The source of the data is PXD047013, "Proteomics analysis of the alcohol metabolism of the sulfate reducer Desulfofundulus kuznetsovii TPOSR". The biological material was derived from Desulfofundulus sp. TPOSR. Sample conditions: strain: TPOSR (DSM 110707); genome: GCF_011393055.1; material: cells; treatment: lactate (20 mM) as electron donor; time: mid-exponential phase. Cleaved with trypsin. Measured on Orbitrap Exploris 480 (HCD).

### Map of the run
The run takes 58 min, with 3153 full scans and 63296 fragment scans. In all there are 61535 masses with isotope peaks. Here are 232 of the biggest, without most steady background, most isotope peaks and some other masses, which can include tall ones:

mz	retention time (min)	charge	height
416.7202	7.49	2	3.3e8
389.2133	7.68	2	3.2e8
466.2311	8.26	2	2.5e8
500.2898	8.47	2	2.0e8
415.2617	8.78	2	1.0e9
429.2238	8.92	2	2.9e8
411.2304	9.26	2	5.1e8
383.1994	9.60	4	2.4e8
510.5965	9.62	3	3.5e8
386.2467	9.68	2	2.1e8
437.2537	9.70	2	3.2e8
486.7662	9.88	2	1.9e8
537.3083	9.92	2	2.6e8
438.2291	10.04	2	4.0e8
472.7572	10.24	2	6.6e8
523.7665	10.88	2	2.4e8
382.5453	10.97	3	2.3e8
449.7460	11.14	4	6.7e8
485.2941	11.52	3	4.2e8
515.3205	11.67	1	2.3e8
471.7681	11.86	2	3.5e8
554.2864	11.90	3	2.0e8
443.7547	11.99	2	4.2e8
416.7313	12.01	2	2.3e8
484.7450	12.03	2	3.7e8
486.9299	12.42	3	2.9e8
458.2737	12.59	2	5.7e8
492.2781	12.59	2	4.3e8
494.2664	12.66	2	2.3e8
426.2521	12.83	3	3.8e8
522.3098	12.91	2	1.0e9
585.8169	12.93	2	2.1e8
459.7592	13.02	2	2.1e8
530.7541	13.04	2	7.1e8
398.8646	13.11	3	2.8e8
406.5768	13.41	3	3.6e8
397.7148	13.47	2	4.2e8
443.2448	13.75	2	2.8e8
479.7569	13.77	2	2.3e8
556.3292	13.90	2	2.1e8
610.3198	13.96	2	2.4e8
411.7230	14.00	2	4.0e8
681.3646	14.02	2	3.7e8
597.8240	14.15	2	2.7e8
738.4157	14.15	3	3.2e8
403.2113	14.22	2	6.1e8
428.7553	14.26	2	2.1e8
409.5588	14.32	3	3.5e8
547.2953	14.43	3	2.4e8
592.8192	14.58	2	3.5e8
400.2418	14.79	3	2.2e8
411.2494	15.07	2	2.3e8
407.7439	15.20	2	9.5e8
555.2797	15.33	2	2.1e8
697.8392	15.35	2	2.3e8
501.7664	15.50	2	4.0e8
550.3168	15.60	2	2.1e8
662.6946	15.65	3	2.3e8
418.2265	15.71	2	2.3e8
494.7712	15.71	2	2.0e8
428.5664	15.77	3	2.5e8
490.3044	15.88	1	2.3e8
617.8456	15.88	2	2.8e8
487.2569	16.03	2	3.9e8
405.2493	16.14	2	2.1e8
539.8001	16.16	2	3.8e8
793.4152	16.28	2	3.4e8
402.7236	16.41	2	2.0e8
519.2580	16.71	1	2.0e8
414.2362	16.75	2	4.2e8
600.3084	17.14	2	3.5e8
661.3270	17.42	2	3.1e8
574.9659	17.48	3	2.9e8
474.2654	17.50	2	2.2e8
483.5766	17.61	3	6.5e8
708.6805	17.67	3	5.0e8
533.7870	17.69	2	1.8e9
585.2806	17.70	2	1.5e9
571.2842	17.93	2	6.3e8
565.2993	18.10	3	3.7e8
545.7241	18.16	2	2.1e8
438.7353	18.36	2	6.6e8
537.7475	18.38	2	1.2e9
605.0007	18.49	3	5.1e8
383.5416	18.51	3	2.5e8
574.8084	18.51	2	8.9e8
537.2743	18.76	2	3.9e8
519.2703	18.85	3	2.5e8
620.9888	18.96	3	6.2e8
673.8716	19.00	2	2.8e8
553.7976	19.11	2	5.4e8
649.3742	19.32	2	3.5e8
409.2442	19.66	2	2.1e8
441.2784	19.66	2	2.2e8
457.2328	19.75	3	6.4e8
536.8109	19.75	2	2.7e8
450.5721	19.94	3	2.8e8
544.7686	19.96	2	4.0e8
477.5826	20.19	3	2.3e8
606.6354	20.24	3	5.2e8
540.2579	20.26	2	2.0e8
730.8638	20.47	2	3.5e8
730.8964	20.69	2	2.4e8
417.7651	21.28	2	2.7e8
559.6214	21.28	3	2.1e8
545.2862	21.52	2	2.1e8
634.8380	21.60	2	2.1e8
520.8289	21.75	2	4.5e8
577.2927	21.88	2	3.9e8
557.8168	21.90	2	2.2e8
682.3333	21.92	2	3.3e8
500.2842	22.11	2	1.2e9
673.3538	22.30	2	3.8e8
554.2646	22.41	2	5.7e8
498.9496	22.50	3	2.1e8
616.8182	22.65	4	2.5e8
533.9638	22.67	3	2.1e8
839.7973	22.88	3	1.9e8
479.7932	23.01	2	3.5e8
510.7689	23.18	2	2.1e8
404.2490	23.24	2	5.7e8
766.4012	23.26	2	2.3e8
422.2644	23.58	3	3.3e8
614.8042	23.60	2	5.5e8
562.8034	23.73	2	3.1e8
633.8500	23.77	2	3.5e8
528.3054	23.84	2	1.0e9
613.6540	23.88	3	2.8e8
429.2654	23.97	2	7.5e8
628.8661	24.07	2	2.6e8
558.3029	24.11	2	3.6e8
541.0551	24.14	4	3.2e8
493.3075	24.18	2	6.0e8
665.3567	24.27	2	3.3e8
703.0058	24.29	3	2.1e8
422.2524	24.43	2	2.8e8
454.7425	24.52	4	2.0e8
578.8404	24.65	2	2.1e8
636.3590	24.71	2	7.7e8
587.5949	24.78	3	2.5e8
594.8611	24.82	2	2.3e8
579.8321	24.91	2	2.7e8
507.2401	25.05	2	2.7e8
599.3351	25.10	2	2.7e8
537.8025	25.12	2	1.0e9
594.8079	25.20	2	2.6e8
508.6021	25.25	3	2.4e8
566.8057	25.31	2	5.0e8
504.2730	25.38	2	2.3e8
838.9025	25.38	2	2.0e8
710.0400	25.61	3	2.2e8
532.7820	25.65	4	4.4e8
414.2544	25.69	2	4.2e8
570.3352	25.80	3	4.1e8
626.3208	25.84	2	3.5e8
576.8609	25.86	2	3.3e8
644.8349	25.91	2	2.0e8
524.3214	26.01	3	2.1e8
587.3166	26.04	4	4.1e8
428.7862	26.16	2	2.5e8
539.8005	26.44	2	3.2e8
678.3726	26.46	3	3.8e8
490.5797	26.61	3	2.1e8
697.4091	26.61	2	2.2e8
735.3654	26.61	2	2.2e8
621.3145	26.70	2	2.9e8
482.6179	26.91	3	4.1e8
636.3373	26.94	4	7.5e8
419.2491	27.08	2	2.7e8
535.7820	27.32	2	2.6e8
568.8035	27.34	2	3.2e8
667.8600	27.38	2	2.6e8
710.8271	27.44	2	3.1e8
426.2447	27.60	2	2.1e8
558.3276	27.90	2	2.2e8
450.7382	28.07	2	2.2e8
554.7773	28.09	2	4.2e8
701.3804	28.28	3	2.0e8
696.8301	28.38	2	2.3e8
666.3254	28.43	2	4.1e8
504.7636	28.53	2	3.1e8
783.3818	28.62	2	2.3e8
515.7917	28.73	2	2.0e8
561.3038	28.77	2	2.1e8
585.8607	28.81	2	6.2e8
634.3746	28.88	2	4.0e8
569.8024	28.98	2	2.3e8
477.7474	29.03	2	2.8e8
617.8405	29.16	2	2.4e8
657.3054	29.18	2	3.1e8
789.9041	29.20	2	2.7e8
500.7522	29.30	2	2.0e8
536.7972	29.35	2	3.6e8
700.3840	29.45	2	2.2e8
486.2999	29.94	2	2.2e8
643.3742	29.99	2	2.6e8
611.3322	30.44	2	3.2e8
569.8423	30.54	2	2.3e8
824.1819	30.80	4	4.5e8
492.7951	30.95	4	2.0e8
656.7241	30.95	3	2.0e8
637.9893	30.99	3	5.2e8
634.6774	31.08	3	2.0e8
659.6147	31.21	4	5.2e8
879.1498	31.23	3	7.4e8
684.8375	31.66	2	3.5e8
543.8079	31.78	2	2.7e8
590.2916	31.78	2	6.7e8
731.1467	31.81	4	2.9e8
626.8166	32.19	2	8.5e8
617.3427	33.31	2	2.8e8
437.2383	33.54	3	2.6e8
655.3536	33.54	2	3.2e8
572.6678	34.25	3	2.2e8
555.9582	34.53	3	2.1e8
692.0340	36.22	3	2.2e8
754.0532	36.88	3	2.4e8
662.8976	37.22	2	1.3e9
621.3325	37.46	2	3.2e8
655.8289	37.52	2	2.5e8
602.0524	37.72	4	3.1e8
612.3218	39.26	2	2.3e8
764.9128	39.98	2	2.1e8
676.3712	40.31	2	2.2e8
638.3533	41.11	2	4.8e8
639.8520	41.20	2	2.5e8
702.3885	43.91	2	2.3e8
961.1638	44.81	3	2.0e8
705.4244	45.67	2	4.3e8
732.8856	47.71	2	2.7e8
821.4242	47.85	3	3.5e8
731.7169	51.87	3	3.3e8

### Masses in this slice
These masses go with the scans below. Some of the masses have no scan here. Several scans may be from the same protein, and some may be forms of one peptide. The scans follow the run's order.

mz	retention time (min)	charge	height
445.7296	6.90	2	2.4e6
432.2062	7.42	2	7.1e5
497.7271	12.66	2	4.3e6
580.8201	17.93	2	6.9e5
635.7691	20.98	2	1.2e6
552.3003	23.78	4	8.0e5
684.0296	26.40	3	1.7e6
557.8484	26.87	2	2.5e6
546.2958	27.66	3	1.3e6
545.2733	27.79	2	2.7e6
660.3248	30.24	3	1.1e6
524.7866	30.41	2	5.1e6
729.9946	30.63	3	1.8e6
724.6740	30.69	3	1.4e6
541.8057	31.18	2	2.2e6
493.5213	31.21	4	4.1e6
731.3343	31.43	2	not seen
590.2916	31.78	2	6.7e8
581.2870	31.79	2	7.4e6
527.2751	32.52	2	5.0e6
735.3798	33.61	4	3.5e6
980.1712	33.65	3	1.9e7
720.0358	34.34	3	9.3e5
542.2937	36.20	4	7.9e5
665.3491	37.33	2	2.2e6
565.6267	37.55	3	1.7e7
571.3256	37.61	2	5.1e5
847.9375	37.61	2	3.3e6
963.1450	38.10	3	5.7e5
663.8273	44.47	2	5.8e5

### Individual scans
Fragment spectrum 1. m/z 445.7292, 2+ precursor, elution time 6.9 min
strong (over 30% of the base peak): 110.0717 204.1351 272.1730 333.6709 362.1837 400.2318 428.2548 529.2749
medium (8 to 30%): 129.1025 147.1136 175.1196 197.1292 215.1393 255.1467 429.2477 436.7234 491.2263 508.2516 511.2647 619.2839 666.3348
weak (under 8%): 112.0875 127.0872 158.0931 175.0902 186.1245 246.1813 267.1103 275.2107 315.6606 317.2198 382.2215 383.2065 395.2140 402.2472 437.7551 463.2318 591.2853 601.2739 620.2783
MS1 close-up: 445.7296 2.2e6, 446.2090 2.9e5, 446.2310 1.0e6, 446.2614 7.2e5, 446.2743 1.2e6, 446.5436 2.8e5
Best candidate: [Glu->pyro-Glu]-EIHEQPR [fair]
Fragment annotation:
- 110.0717: imm. H
- 112.0875: imm. R-17
- 158.0931: y1-17
- 175.1196: y1
- 197.1292: a2
- 255.1467: y2-17
- 267.1103: internal HE
- 272.1730: y2
- 333.6709: y5^2
- 362.1837: b3
- 382.2215: y3-18
- 383.2065: y3-17
- 400.2318: y3
- 436.7234: precursor-18^2
- 463.2318: a4
- 491.2263: b4
- 508.2516: internal IHEQ
- 511.2647: y4-18
- 529.2749: y4
- 601.2739: b5-18
- 619.2839: b5
- 666.3348: y5

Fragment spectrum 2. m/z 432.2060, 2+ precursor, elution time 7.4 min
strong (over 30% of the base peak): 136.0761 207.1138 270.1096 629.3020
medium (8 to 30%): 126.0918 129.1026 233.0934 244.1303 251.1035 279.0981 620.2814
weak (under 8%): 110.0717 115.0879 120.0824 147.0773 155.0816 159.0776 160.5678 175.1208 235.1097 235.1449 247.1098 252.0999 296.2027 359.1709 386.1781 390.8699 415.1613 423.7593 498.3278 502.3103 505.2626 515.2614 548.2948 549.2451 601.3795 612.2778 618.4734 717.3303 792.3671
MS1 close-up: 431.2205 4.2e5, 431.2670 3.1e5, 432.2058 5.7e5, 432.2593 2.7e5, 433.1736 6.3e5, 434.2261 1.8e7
Best candidate: AYNRDPQ [good]
Fragment annotation:
- 136.0761: imm. Y
- 147.0773: y1
- 207.1138: a2
- 235.1097: b2
- 244.1303: y2
- 359.1709: b6^2
- 386.1781: internal NRD
- 515.2614: y4
- 549.2451: internal YNRD
- 612.2778: y5-17
- 620.2814: b5
- 629.3020: y5
- 717.3303: b6
- 792.3671: y6

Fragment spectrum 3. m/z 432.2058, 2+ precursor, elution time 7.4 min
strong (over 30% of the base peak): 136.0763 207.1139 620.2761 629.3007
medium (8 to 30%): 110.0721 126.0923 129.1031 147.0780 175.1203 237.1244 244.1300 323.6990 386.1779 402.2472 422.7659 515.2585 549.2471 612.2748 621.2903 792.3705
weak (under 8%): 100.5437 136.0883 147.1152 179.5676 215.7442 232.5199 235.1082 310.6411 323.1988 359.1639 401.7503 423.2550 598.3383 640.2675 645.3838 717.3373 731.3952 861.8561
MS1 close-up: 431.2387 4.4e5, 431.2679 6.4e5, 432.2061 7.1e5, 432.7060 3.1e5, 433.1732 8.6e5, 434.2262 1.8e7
The same precursor as scan 2 and at about the same time. Recurring here: scan 2's b5, b6, b6^2, y1, y2, y4, y5 and y6.
Best candidate: AYNRDPQ [good]
Fragment annotation:
- 136.0763: imm. Y
- 147.0780: y1
- 207.1139: a2
- 235.1082: b2
- 244.1300: y2
- 310.6411: b5^2
- 359.1639: b6^2
- 386.1779: internal NRD
- 515.2585: y4
- 549.2471: internal YNRD
- 612.2748: y5-17
- 620.2761: b5
- 629.3007: y5
- 717.3373: b6
- 792.3705: y6

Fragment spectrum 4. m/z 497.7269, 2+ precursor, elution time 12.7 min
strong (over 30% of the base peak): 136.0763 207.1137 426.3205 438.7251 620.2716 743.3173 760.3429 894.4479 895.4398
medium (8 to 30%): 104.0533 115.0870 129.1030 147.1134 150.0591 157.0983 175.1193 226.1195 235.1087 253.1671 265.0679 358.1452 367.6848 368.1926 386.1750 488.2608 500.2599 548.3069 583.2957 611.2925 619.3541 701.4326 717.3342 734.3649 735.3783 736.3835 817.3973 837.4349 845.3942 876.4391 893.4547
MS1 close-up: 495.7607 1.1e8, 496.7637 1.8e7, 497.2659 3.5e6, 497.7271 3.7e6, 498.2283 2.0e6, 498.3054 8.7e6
Compared with scan 2, this peptide measures about 131.04 Da heavier. Recurring here: scan 2's b2 and b6. Shifted by that mass: scan 2's y5 to 760.3429 (y6 here).
Best candidate: AYNRDPQM [good]
Fragment annotation:
- 104.0533: imm. M
- 136.0763: imm. Y
- 150.0591: y1
- 207.1137: a2
- 226.1195: internal PQ
- 235.1087: b2
- 358.1452: y3-17
- 717.3342: b6
- 743.3173: y6-17
- 760.3429: y6
- 817.3973: a7
- 845.3942: b7

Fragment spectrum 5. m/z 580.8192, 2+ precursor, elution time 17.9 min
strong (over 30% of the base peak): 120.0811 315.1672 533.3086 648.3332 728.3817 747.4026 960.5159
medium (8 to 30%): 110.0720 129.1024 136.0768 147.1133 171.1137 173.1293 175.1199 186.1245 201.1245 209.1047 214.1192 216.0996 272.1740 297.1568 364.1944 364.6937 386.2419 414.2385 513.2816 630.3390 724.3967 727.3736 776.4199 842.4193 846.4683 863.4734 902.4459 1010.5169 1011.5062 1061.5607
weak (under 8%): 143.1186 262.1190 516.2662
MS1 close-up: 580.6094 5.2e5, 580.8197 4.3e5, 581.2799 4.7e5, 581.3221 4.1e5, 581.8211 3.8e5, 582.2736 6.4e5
Best candidate: VTNVVDSSIAR [firm]
Fragment annotation:
- 173.1293: a2
- 175.1199: y1
- 186.1245: internal NV-28
- 201.1245: b2
- 214.1192: internal NV
- 216.0996: internal TN
- 297.1568: b3-18
- 315.1672: b3
- 386.2419: a4
- 414.2385: b4
- 533.3086: y5
- 648.3332: y6
- 747.4026: y7
- 846.4683: y8
- 960.5159: y9
- 1061.5607: y10

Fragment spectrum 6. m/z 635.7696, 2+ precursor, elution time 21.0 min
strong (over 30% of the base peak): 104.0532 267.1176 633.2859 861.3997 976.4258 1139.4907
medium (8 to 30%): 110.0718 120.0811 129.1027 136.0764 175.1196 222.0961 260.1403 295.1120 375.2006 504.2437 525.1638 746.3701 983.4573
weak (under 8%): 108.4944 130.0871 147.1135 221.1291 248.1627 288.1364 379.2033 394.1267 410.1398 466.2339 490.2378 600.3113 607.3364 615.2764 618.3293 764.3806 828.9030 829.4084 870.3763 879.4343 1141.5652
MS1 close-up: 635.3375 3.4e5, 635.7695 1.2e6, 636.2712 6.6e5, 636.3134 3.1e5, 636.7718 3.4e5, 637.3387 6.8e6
Best candidate: MYDDIEEAER [firm]
Fragment annotation:
- 104.0532: imm. M
- 136.0764: imm. Y
- 175.1196: y1
- 267.1176: a2
- 295.1120: b2
- 375.2006: y3
- 394.1267: internal YDD
- 410.1398: b3
- 504.2437: y4
- 525.1638: b4
- 615.2764: y5-18
- 633.2859: y5
- 746.3701: y6
- 861.3997: y7
- 976.4258: y8
- 1139.4907: y9

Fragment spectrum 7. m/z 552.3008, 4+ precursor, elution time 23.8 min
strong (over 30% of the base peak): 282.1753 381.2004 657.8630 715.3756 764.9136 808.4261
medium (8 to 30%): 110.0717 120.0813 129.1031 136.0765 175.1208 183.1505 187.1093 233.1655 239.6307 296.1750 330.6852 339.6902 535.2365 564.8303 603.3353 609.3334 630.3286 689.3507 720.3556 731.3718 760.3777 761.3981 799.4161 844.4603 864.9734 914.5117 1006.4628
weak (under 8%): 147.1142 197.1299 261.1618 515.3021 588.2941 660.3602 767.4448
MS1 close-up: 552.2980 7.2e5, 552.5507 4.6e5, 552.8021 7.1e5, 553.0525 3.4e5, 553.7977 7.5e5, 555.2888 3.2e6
Best candidate: RSHPLSVDGEVLQSIRQER [firm]
Fragment annotation:
- 110.0717: imm. H
- 175.1208: y1
- 187.1093: internal SV
- 239.6307: b4^2
- 296.1750: b5^2
- 330.6852: b6-18^2
- 339.6902: b6^2
- 381.2004: b3
- 515.3021: y8^2
- 564.8303: y9^2
- 609.3334: y16^3
- 657.8630: y11^2
- 660.3602: b6-18
- 715.3756: y12^2
- 764.9136: y13^2
- 799.4161: y14-18^2
- 808.4261: y14^2
- 864.9734: y15^2

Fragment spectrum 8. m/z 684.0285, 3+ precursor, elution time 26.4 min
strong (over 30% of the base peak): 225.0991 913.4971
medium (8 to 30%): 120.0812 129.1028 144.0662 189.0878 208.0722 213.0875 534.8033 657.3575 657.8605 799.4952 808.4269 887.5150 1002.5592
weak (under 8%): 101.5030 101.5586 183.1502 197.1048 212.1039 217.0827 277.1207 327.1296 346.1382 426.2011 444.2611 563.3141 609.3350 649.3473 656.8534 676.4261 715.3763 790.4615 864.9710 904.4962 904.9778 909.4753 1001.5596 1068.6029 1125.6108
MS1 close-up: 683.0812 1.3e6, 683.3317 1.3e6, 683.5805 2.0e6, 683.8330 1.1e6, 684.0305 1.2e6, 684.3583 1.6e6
Compared with scan 7, this peptide measures about 156.11 Da lighter. Recurring here: scan 7's y11^2, y12^2, y14^2, y15^2 and y16^3.
Best candidate: SHPLSVDGEVLQSIRQER [good]
Fragment annotation:
- 197.1048: a2
- 225.0991: b2
- 609.3350: y16^3
- 649.3473: y11-17^2
- 657.8605: y11^2
- 715.3763: y12^2
- 808.4269: y14^2
- 864.9710: y15^2
- 904.4962: y16-18^2
- 904.9778: y16-17^2
- 913.4971: y16^2

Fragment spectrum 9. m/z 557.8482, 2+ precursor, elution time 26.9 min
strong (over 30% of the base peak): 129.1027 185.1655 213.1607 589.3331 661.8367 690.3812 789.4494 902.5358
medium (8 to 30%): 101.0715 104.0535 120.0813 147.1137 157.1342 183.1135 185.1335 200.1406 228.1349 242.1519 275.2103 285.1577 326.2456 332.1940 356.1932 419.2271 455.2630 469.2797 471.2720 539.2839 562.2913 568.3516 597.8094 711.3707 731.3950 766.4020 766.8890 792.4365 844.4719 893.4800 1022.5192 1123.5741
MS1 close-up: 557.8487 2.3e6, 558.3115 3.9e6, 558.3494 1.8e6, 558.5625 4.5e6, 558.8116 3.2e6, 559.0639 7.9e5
Best candidate: LVIVTGLSGAGK [firm]
Fragment annotation:
- 129.1027: y1-18
- 147.1137: y1
- 185.1655: a2
- 213.1607: b2
- 326.2456: b3
- 332.1940: y4
- 419.2271: y5
- 589.3331: y7
- 690.3812: y8
- 789.4494: y9
- 902.5358: y10
Probably co-isolated: LAGGVAVIQVGAATETEMKEKK (4+), giving b3 242.1519, y2 275.2103, b6 469.2797, b7 568.3516, y6 792.4365, y7 893.4800, y8 1022.5192, y9 1123.5741

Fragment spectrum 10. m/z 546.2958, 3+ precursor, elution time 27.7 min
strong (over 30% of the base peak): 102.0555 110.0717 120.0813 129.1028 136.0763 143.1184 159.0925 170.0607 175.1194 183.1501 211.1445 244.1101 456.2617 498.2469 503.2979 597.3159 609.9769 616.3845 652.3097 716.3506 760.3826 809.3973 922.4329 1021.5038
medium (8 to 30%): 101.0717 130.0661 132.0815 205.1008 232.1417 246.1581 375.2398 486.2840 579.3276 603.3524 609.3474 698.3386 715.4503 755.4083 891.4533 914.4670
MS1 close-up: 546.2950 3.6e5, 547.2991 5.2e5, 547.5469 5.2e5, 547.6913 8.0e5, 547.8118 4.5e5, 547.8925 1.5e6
Best candidate: SHPLSVDGEVLQSIR [good]
Fragment annotation:
- 101.0717: imm. Q
- 102.0555: imm. E
- 110.0717: imm. H
- 175.1194: y1
- 375.2398: y3
- 503.2979: y4
- 616.3845: y5
- 715.4503: y6
- 922.4329: b9
- 1021.5038: b10

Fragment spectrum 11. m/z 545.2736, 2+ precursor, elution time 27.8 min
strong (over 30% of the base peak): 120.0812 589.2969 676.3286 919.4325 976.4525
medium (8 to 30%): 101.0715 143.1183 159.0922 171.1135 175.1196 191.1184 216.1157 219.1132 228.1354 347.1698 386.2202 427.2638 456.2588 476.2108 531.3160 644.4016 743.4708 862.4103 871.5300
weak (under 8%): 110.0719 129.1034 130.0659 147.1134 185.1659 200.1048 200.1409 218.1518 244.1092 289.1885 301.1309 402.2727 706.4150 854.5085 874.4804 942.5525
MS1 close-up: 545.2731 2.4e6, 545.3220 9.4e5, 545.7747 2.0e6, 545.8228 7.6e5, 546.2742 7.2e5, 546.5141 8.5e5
Best candidate: LGGWSLEGDR [firm]
Fragment annotation:
- 143.1183: a2
- 159.0922: imm. W
- 171.1135: b2
- 175.1196: y1
- 200.1409: a3
- 216.1157: internal GW-28
- 228.1354: b3
- 244.1092: internal GW
- 301.1309: internal GGW
- 347.1698: y3
- 476.2108: y4
- 589.2969: y5
- 676.3286: y6
- 862.4103: y7
- 919.4325: y8
- 976.4525: y9

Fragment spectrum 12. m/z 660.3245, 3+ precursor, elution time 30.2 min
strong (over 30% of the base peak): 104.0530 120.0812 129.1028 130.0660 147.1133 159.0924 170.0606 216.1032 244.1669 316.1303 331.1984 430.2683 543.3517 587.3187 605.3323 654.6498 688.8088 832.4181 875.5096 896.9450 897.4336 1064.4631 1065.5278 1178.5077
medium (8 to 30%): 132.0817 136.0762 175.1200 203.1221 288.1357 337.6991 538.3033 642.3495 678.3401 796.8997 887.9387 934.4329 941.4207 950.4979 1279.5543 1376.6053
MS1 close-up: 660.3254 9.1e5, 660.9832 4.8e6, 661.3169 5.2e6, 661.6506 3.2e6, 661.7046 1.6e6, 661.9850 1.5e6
Best candidate: WEAAQAEKN[Deamidated]GFAHFMLK [good]
Fragment annotation:
- 104.0530: imm. M
- 120.0812: imm. F
- 129.1028: y1-18
- 147.1133: y1
- 159.0924: imm. W
- 288.1357: a2
- 316.1303: b2
- 538.3033: y4
- 654.6498: precursor-17^3
- 796.8997: y14^2
- 832.4181: y15^2
- 887.9387: y16-18^2
- 896.9450: y16^2
- 950.4979: y8
- 1065.5278: y9

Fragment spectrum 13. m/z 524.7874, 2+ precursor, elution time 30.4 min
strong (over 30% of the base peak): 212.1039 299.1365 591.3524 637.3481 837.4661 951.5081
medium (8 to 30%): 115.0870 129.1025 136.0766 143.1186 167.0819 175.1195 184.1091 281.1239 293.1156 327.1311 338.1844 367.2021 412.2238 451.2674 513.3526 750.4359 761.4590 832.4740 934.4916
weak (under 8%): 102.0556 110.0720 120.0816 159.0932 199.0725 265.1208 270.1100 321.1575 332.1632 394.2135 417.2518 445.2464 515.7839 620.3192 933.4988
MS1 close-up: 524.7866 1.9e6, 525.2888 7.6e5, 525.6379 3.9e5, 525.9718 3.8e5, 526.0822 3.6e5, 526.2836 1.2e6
Best candidate: PNSIWLYR [firm]
Fragment annotation:
- 136.0766: imm. Y
- 159.0932: imm. W
- 175.1195: y1
- 184.1091: a2
- 212.1039: b2
- 281.1239: b3-18
- 299.1365: b3
- 321.1575: y2-17
- 338.1844: y2
- 394.2135: b4-18
- 412.2238: b4
- 451.2674: y3
- 515.7839: precursor-18^2
- 620.3192: y4-17
- 637.3481: y4
- 750.4359: y5
- 837.4661: y6
- 933.4988: y7-18
- 934.4916: y7-17
- 951.5081: y7

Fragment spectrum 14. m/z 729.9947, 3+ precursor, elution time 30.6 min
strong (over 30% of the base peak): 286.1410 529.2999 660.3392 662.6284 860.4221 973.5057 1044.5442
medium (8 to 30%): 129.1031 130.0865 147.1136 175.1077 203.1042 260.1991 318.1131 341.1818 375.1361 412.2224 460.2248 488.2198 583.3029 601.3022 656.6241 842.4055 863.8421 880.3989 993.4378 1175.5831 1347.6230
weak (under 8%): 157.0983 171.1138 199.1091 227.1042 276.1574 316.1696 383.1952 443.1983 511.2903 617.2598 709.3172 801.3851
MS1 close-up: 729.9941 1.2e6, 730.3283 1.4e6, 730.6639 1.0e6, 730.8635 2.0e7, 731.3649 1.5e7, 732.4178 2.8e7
Best candidate: TTPEGSIVPDAGFETGTDDLK plus a calcium ion in place of two protons (+37.947 Da), site not determined [tentative]
Fragment annotation:
- 129.1031: y1-18
- 130.0865: y1-17
- 147.1136: y1
- 175.1077: a2
- 203.1042: b2
- 260.1991: y2
- 662.6284: y19^3
- 880.3989: y17^2
- 993.4378: y19^2

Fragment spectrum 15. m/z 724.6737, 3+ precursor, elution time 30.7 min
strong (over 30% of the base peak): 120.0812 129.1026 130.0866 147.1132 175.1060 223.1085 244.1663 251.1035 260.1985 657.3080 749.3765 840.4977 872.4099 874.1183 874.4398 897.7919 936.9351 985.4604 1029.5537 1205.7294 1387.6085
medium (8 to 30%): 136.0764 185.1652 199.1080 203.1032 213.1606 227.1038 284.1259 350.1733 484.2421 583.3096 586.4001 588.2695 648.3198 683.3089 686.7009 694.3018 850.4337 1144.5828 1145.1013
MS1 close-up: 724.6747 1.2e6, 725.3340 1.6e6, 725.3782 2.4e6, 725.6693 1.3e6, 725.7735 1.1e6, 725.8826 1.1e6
Best candidate: TTPEGSIVPDAGFETGTDDLK, carrying a sodium ion in place of a proton (+21.982 Da) at an undetermined site [tentative]
Fragment annotation:
- 120.0812: imm. F
- 129.1026: y1-18
- 130.0866: y1-17
- 147.1132: y1
- 175.1060: a2
- 203.1032: b2
- 260.1985: y2
- 284.1259: internal PEG
- 484.2421: internal PEGSI
- 583.3096: internal PEGSIV
- 648.3198: y6
- 657.3080: y19^3
- 694.3018: y13^2
- 749.3765: y7
- 872.4099: y17^2
- 936.9351: y18^2
- 985.4604: y19^2
- 1387.6085: y13

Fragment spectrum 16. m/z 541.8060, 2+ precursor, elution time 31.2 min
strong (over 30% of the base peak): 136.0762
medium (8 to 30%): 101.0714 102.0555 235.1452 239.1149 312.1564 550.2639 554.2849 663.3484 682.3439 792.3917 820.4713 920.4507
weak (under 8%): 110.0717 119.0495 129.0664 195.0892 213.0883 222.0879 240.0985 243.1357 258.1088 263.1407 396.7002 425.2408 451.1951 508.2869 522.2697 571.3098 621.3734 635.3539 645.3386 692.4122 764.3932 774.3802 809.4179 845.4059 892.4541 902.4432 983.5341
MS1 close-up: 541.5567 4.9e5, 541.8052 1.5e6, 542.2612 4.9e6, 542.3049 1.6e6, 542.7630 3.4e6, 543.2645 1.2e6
Best candidate: VYGAALSVFR [firm]
Fragment annotation:
- 136.0762: imm. Y
- 235.1452: a2
- 263.1407: b2
- 508.2869: y4
- 621.3734: y5
- 692.4122: y6
- 820.4713: y8
- 983.5341: y9

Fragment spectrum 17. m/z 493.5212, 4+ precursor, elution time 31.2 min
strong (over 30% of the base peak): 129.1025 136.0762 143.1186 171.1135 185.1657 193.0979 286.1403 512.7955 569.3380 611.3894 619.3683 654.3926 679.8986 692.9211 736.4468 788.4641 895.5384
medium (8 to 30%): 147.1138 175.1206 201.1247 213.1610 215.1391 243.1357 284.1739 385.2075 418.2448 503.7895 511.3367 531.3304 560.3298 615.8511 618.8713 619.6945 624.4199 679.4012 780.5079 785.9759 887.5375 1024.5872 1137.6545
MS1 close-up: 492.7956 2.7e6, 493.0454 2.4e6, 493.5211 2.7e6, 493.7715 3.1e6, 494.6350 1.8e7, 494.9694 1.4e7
Best candidate: GYDSAGIAVLEDGVIKVHK [firm]
Fragment annotation:
- 129.1025: y1-18
- 136.0762: imm. Y
- 147.1138: y1
- 171.1135: y4^3
- 185.1657: internal VL-28
- 193.0979: a2
- 213.1610: internal VL
- 215.1391: internal LE-28
- 243.1357: internal LE
- 284.1739: y2
- 385.2075: internal DGVI
- 503.7895: y9-18^2
- 511.3367: y4
- 512.7955: y9^2
- 560.3298: y10-18^2
- 569.3380: y10^2
- 618.8713: y11^2
- 624.4199: y5
- 654.3926: y12^2
- 780.5079: y7
- 895.5384: y8
- 1024.5872: y9
- 1137.6545: y10

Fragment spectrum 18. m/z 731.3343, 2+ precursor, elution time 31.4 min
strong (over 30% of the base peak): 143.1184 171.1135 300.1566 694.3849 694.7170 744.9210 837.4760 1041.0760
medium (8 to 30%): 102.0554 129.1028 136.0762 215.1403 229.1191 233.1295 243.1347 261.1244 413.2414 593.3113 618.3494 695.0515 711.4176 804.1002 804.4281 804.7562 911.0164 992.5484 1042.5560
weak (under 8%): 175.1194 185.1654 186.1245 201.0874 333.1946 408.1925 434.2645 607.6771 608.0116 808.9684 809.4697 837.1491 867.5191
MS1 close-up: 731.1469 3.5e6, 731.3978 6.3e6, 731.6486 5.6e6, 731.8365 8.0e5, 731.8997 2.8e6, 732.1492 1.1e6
Best candidate: YYDNLLSEEMGK [tentative]
Fragment annotation:
- 102.0554: imm. E
- 129.1028: y1-18
- 136.0762: imm. Y
- 186.1245: y2-18
Probably co-isolated: GIELVEAEPYFGKPGVPGVDRPPTQLR (4+), giving b2 171.1135, y1 175.1194, b3 300.1566, b4 413.2414, y6 711.4176, y7 867.5191

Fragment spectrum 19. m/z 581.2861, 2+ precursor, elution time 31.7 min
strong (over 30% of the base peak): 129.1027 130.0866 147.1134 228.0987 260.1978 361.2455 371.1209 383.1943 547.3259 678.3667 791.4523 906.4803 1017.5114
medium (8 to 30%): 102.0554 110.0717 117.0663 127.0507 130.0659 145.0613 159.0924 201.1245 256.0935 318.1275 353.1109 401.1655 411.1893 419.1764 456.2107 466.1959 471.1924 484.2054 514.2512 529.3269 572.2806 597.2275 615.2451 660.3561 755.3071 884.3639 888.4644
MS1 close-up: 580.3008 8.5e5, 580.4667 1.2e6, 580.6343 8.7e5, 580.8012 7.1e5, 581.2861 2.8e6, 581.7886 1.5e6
Best candidate: GSED[Dehydrated]IMWTIK [tentative] / GSE[Dehydrated]DIMWTIK [speculative] / GS[Dehydrated]EDIMWTIK [speculative]
The doubt is over which residue is modified.
Fragment annotation (best match):
- 102.0554: imm. E
- 117.0663: a2
- 127.0507: b2-18
- 129.1027: y1-18
- 130.0866: y1-17
- 145.0613: b2
- 147.1134: y1
- 159.0924: imm. W
- 256.0935: b3-18
- 260.1978: y2
- 318.1275: internal MW
- 353.1109: b4-18
- 361.2455: y3
- 371.1209: b4
- 401.1655: internal MWT-18
- 419.1764: internal MWT
- 456.2107: a5
- 466.1959: b5-18
- 471.1924: internal ED[Dehydrated]IM
- 484.2054: b5
- 547.3259: y4
- 572.2806: precursor-18^2
- 615.2451: b6
- 660.3561: y5-18
- 678.3667: y5
- 791.4523: y6
- 884.3639: b8-18
- 888.4644: y7
- 1017.5114: y8

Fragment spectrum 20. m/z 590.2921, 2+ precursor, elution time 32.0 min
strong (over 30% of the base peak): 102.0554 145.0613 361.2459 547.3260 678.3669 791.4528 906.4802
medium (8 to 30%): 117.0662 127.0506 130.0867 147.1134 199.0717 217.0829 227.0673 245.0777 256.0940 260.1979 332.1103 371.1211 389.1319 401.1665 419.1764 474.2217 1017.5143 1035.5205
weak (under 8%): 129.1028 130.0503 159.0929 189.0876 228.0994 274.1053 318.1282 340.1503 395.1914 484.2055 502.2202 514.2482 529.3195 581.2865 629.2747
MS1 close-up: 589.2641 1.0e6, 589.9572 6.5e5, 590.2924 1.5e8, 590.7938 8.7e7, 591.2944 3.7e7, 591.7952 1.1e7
Best candidate: GSEDIMWTIK [firm]
Fragment annotation:
- 102.0554: imm. E
- 117.0662: a2
- 127.0506: b2-18
- 129.1028: y1-18
- 130.0867: y1-17
- 145.0613: b2
- 147.1134: y1
- 159.0929: imm. W
- 189.0876: internal SE-28
- 199.0717: internal SE-18
- 217.0829: internal SE
- 227.0673: internal ED-18
- 245.0777: internal ED
- 256.0940: b3-18
- 260.1979: y2
- 274.1053: b3
- 318.1282: internal MW
- 332.1103: internal SED
- 361.2459: y3
- 371.1211: b4-18
- 389.1319: b4
- 401.1665: internal MWT-18
- 419.1764: internal MWT
- 474.2217: a5
- 484.2055: b5-18
- 502.2202: b5
- 529.3195: y4-18
- 547.3260: y4
- 581.2865: precursor-18^2
- 678.3669: y5
- 791.4528: y6
- 906.4802: y7
- 1017.5143: y8-18
- 1035.5205: y8

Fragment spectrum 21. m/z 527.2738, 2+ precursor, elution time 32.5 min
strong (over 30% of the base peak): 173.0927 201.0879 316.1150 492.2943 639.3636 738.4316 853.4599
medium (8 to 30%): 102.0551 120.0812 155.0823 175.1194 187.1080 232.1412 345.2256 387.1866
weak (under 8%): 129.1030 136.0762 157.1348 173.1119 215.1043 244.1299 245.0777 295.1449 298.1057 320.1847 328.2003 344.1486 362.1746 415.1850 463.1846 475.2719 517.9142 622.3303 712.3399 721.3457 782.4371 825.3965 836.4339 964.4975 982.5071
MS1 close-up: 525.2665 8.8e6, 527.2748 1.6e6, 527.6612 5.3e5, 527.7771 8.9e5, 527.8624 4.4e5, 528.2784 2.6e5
Best candidate: AEDVFFIGR [firm]
Fragment annotation:
- 102.0551: imm. E
- 120.0812: imm. F
- 173.0927: a2
- 175.1194: y1
- 187.1080: internal DV-28
- 201.0879: b2
- 215.1043: internal DV
- 232.1412: y2
- 245.0777: internal ED
- 295.1449: internal FF
- 298.1057: b3-18
- 316.1150: b3
- 320.1847: y5^2
- 328.2003: y3-17
- 344.1486: internal EDV
- 345.2256: y3
- 362.1746: internal DVF
- 387.1866: a4
- 415.1850: b4
- 475.2719: y4-17
- 492.2943: y4
- 639.3636: y5
- 738.4316: y6
- 836.4339: y7-17
- 853.4599: y7
- 964.4975: y8-18
- 982.5071: y8

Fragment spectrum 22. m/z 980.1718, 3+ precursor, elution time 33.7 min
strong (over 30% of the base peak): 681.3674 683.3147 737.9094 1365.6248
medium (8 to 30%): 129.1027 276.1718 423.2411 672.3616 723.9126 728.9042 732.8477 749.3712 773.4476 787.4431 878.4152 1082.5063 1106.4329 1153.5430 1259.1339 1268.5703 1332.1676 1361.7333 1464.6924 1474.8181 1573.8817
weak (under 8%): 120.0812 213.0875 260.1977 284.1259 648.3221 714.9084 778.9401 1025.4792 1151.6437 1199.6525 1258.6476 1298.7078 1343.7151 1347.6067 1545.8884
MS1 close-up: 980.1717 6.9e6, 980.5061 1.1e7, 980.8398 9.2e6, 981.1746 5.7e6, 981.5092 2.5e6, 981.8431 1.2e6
Best candidate: FKFPIRTTPEGSIVPDAGFETGTDDLK [firm]
Fragment annotation:
- 120.0812: imm. F
- 129.1027: y1-18
- 213.0875: internal PD
- 260.1977: y2
- 276.1718: b2
- 284.1259: internal PEG
- 423.2411: b3
- 648.3221: y6
- 672.3616: b12-18^2
- 681.3674: b12^2
- 683.3147: y13^2
- 728.9042: b13-18^2
- 732.8477: y14^2
- 737.9094: b13^2
- 749.3712: y7
- 787.4431: b14^2
- 878.4152: y8
- 1025.4792: y9
- 1082.5063: y10
- 1153.5430: y11
- 1199.6525: b10-18
- 1268.5703: y12
- 1332.1676: y25^2
- 1343.7151: b12-18
- 1347.6067: y13-18
- 1361.7333: b12
- 1365.6248: y13
- 1464.6924: y14
- 1474.8181: b13
- 1545.8884: a14
- 1573.8817: b14

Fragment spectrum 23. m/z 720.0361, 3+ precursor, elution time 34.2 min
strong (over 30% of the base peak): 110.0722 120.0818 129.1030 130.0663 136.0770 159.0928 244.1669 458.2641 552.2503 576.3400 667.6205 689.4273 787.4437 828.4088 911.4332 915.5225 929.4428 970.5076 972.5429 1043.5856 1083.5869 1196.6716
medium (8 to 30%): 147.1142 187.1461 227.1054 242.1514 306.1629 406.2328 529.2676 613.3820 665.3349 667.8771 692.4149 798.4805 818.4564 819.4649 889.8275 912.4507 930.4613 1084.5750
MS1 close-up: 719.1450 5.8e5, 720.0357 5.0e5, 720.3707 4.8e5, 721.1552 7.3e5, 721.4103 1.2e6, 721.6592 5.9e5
Best candidate: EADHVLYTWAGPEIAVASTK [firm]
Fragment annotation:
- 110.0722: imm. H
- 129.1030: y1-18
- 136.0770: imm. Y
- 147.1142: y1
- 227.1054: internal PE
- 242.1514: internal AVA
- 406.2328: y4
- 458.2641: y9^2
- 552.2503: b5
- 576.3400: y6
- 665.3349: b6
- 689.4273: y7
- 911.4332: b8-18
- 912.4507: b17^2
- 915.5225: y9
- 929.4428: b8
- 970.5076: y18-18^2
- 972.5429: y10
- 1043.5856: y11

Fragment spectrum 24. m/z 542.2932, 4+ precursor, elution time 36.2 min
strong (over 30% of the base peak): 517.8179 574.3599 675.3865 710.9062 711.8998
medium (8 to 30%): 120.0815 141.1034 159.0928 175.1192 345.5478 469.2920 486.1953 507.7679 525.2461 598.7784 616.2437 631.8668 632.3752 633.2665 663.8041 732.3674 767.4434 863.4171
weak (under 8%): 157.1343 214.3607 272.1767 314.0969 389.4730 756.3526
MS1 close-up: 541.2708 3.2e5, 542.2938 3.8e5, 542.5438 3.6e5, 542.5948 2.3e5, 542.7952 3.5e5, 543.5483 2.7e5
Best candidate: GQGENFLASDIPALLAHTRR [good]
Fragment annotation:
- 120.0815: imm. F
- 175.1192: y1
- 345.5478: y9^3
- 469.2920: y8^2
- 486.1953: b5
- 517.8179: y9^2
- 574.3599: y10^2
- 616.2437: b6-17
- 631.8668: y11^2
- 633.2665: b6
- 675.3865: y12^2
- 710.9062: y13^2
- 767.4434: y14^2

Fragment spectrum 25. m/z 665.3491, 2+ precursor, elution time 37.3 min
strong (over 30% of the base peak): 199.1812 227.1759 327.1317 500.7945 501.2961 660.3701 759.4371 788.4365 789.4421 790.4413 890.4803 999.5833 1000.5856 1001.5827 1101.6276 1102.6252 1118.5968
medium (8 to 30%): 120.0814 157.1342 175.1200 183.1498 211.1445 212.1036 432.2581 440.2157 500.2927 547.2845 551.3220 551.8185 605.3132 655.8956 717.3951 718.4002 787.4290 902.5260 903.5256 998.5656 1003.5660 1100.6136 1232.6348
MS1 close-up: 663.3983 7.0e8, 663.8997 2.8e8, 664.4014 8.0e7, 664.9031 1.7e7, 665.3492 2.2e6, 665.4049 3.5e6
Best candidate: PNDLMVLDKER [firm]
Fragment annotation:
- 175.1200: y1
- 212.1036: b2
- 327.1317: b3
- 432.2581: y3
- 440.2157: b4
- 547.2845: y4
- 660.3701: y5
- 759.4371: y6
- 890.4803: y7
- 1003.5660: y8
- 1118.5968: y9
- 1232.6348: y10

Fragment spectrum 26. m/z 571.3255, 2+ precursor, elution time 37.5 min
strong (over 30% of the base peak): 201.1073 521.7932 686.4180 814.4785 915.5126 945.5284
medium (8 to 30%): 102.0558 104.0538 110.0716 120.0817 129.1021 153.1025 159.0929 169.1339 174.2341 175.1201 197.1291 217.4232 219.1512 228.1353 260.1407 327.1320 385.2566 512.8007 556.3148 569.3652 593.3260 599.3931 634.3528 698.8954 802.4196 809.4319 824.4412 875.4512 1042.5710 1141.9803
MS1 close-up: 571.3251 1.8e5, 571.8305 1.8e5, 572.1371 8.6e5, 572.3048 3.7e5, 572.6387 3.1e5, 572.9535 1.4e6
Best candidate: VPMGASTIPLR [firm]
Fragment annotation:
- 104.0538: imm. M
- 169.1339: a2
- 175.1201: y1
- 197.1291: b2
- 385.2566: y3
- 521.7932: y10^2
- 599.3931: y5
- 686.4180: y6
- 814.4785: y8
- 945.5284: y9
- 1042.5710: y10

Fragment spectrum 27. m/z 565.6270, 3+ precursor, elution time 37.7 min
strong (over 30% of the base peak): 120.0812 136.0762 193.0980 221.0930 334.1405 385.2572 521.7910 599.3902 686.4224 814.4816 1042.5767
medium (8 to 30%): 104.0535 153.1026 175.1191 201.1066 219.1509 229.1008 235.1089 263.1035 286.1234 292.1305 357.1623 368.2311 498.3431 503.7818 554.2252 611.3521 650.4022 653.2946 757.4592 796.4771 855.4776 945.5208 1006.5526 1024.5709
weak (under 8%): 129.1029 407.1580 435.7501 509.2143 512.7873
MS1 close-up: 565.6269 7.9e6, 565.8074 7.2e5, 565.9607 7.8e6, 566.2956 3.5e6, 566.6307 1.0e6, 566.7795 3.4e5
Against scan 26, the neutral mass is about 553.22 Da heavier. Recurring here: that scan's y1, y3, y5, y6, y8, y9, y10 and y10^2.
Best candidate: GYADFVPMGASTIPLR [firm]
Fragment annotation:
- 104.0535: imm. M
- 120.0812: imm. F
- 136.0762: imm. Y
- 175.1191: y1
- 193.0980: a2
- 201.1066: internal PM-28
- 221.0930: b2
- 229.1008: internal PM
- 235.1089: internal YA
- 263.1035: internal DF
- 286.1234: internal PMG
- 292.1305: b3
- 334.1405: internal ADF
- 357.1623: internal PMGA
- 368.2311: y3-17
- 385.2572: y3
- 407.1580: b4
- 498.3431: y4
- 512.7873: y10-18^2
- 521.7910: y10^2
- 554.2252: b5
- 599.3902: y5
- 653.2946: b6
- 686.4224: y6
- 757.4592: y7
- 796.4771: y8-18
- 814.4816: y8
- 945.5208: y9
- 1024.5709: y10-18
- 1042.5767: y10

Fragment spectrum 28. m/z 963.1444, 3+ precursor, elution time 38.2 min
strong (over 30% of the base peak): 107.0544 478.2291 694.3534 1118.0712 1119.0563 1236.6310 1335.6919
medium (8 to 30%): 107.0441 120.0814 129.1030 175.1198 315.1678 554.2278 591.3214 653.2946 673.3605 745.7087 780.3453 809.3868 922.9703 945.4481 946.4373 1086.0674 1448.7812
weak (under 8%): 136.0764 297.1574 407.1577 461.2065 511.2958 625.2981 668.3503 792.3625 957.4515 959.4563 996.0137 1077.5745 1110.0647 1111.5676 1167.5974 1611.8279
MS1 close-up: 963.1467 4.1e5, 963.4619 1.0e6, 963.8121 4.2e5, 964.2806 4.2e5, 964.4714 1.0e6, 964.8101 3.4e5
Best candidate: GYADFVPM[Oxidation]GASTIPLRGSEDIM[Oxidation]WTIK [speculative] / GYADFVPM[Oxidation]GASTIPLRGSEDIMW[Oxidation]TIK [speculative]
The doubt is over which residue is modified.
Fragment annotation (best match):
- 120.0814: imm. F
- 129.1030: y1-18
- 136.0764: imm. Y
- 407.1577: b4
- 554.2278: b5
- 625.2981: a6
- 653.2946: b6
- 694.3534: y5
- 922.9703: y16-18^2
- 957.4515: precursor-17^3
- 996.0137: y18^2
- 1086.0674: y20-64^2
- 1118.0712: y20^2
- 1167.5974: y21^2

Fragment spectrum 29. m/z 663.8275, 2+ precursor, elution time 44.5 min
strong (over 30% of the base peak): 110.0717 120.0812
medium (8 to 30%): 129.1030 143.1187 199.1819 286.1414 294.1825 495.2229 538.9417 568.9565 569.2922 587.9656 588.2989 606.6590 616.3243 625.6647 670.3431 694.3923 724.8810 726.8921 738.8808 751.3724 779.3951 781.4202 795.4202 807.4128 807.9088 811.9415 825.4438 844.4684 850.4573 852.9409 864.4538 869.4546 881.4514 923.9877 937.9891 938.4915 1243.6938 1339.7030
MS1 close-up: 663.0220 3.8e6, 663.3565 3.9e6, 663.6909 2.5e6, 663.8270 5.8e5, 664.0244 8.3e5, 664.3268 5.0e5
Against scan 20, this peptide measures about 147.07 Da heavier. Moved by the same mass: scan 20's y1 to 294.1825 (y2 here), y4 to 694.3923 (y5 here), y5 to 825.4438 (y6 here).
Best candidate: GSEDIMWTIKF [fair]
Fragment annotation:
- 120.0812: imm. F
- 294.1825: y2
- 694.3923: y5
- 807.4128: y6-18
- 825.4438: y6

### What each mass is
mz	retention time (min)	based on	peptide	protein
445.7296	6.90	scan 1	[Glu->pyro-Glu]-EIHEQPR (uncertain)	glmS, if the peptide is right
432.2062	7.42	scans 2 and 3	AYNRDPQ	Dissimilatory adenylylsulfate reductase beta subunit (A0A1M6L4Y0)
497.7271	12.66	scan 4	AYNRDPQM	Dissimilatory adenylylsulfate reductase beta subunit (A0A1M6L4Y0)
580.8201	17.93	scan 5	VTNVVDSSIAR	glmS
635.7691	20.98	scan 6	MYDDIEEAER	DUF155 domain-containing protein (A0A1M6IIE6)
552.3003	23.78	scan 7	RSHPLSVDGEVLQSIRQER	UPF0042 nucleotide-binding protein (A0A1M6C3S6)
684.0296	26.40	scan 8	SHPLSVDGEVLQSIRQER	UPF0042 nucleotide-binding protein (A0A1M6C3S6)
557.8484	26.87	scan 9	LVIVTGLSGAGK	UPF0042 nucleotide-binding protein (A0A1M6C3S6)
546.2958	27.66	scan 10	SHPLSVDGEVLQSIR	UPF0042 nucleotide-binding protein (A0A1M6C3S6)
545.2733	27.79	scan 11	LGGWSLEGDR	DUF4194 domain-containing protein (A0A1M6IP46)
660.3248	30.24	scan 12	WEAAQAEKN[Deamidated]GFAHFMLK	glmS
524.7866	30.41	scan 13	PNSIWLYR	DUF155 domain-containing protein (A0A1M6IIE6)
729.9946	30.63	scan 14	TTPEGSIVPDAGFETGTDDLK and a calcium ion in place of two protons (+37.947 Da), position not fixed by the fragments (only a guess)	Dissimilatory adenylylsulfate reductase beta subunit (A0A1M6L4Y0), if the peptide is right
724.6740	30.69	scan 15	TTPEGSIVPDAGFETGTDDLK and a sodium ion in place of a proton (+21.982 Da), position not fixed by the fragments (only a guess)	Dissimilatory adenylylsulfate reductase beta subunit (A0A1M6L4Y0), if the peptide is right
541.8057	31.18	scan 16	VYGAALSVFR	DUF155 domain-containing protein (A0A1M6IIE6)
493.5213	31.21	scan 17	GYDSAGIAVLEDGVIKVHK	glmS
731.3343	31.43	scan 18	YYDNLLSEEMGK (uncertain)	DUF155 domain-containing protein (A0A1M6IIE6), if the peptide is right
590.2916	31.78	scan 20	GSEDIMWTIK	Dissimilatory adenylylsulfate reductase beta subunit (A0A1M6L4Y0)
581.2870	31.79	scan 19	GSED[Dehydrated]IMWTIK (site uncertain)	Dissimilatory adenylylsulfate reductase beta subunit (A0A1M6L4Y0)
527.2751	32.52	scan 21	AEDVFFIGR	glmS
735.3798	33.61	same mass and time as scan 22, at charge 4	FKFPIRTTPEGSIVPDAGFETGTDDLK	Dissimilatory adenylylsulfate reductase beta subunit (A0A1M6L4Y0)
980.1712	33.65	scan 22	FKFPIRTTPEGSIVPDAGFETGTDDLK	Dissimilatory adenylylsulfate reductase beta subunit (A0A1M6L4Y0)
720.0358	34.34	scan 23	EADHVLYTWAGPEIAVASTK	glmS
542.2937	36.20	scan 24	GQGENFLASDIPALLAHTRR	glmS
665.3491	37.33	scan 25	PNDLMVLDKER	Dissimilatory adenylylsulfate reductase beta subunit (A0A1M6L4Y0)
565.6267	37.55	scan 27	GYADFVPMGASTIPLR	Dissimilatory adenylylsulfate reductase beta subunit (A0A1M6L4Y0)
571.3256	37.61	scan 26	VPMGASTIPLR	Dissimilatory adenylylsulfate reductase beta subunit (A0A1M6L4Y0)
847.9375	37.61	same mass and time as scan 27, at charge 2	GYADFVPMGASTIPLR	Dissimilatory adenylylsulfate reductase beta subunit (A0A1M6L4Y0)
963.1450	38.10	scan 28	GYADFVPM[Oxidation]GASTIPLRGSEDIM[Oxidation]WTIK (only a guess)	Dissimilatory adenylylsulfate reductase beta subunit (A0A1M6L4Y0), if the peptide is right
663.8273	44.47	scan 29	GSEDIMWTIKF (uncertain)	Dissimilatory adenylylsulfate reductase beta subunit (A0A1M6L4Y0), if the peptide is right

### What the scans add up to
- Scans 2, 3, 4, 19, 20, 22, 25, 26 and 27: 7 peptides of Dissimilatory adenylylsulfate reductase beta subunit (SAMN02745219_03057, A0A1M6L4Y0, Desulfofundulus thermosubterraneus). These scans cover residues 26-36, 39-46, 66-91 and 100-126 of its 146 residues. Scans 14, 15, 28 and 29 may belong here too.
- Scans 5, 12, 17, 21, 23 and 24: 6 peptides of Glutamine--fructose-6-phosphate aminotransferase [isomerizing] (glmS, A0A1M6E4Q7, Desulfofundulus thermosubterraneus). These scans cover residues 28-46, 183-202, 238-254, 373-403 and 465-473 of its 609 residues. Scan 1 may belong here too.
- Scans 6, 13 and 16: 3 peptides of DUF155 domain-containing protein (SAMN02745219_02335, A0A1M6IIE6, Desulfofundulus thermosubterraneus). These scans cover residues 4-11, 241-250 and 296-305 of its 360 residues. Scan 18 may belong here too.
- Scans 7, 8, 9 and 10: 4 peptides of UPF0042 nucleotide-binding protein (SAMN02745219_00585, A0A1M6C3S6, Desulfofundulus thermosubterraneus). These scans cover residues 3-14 and 104-122 of its 283 residues.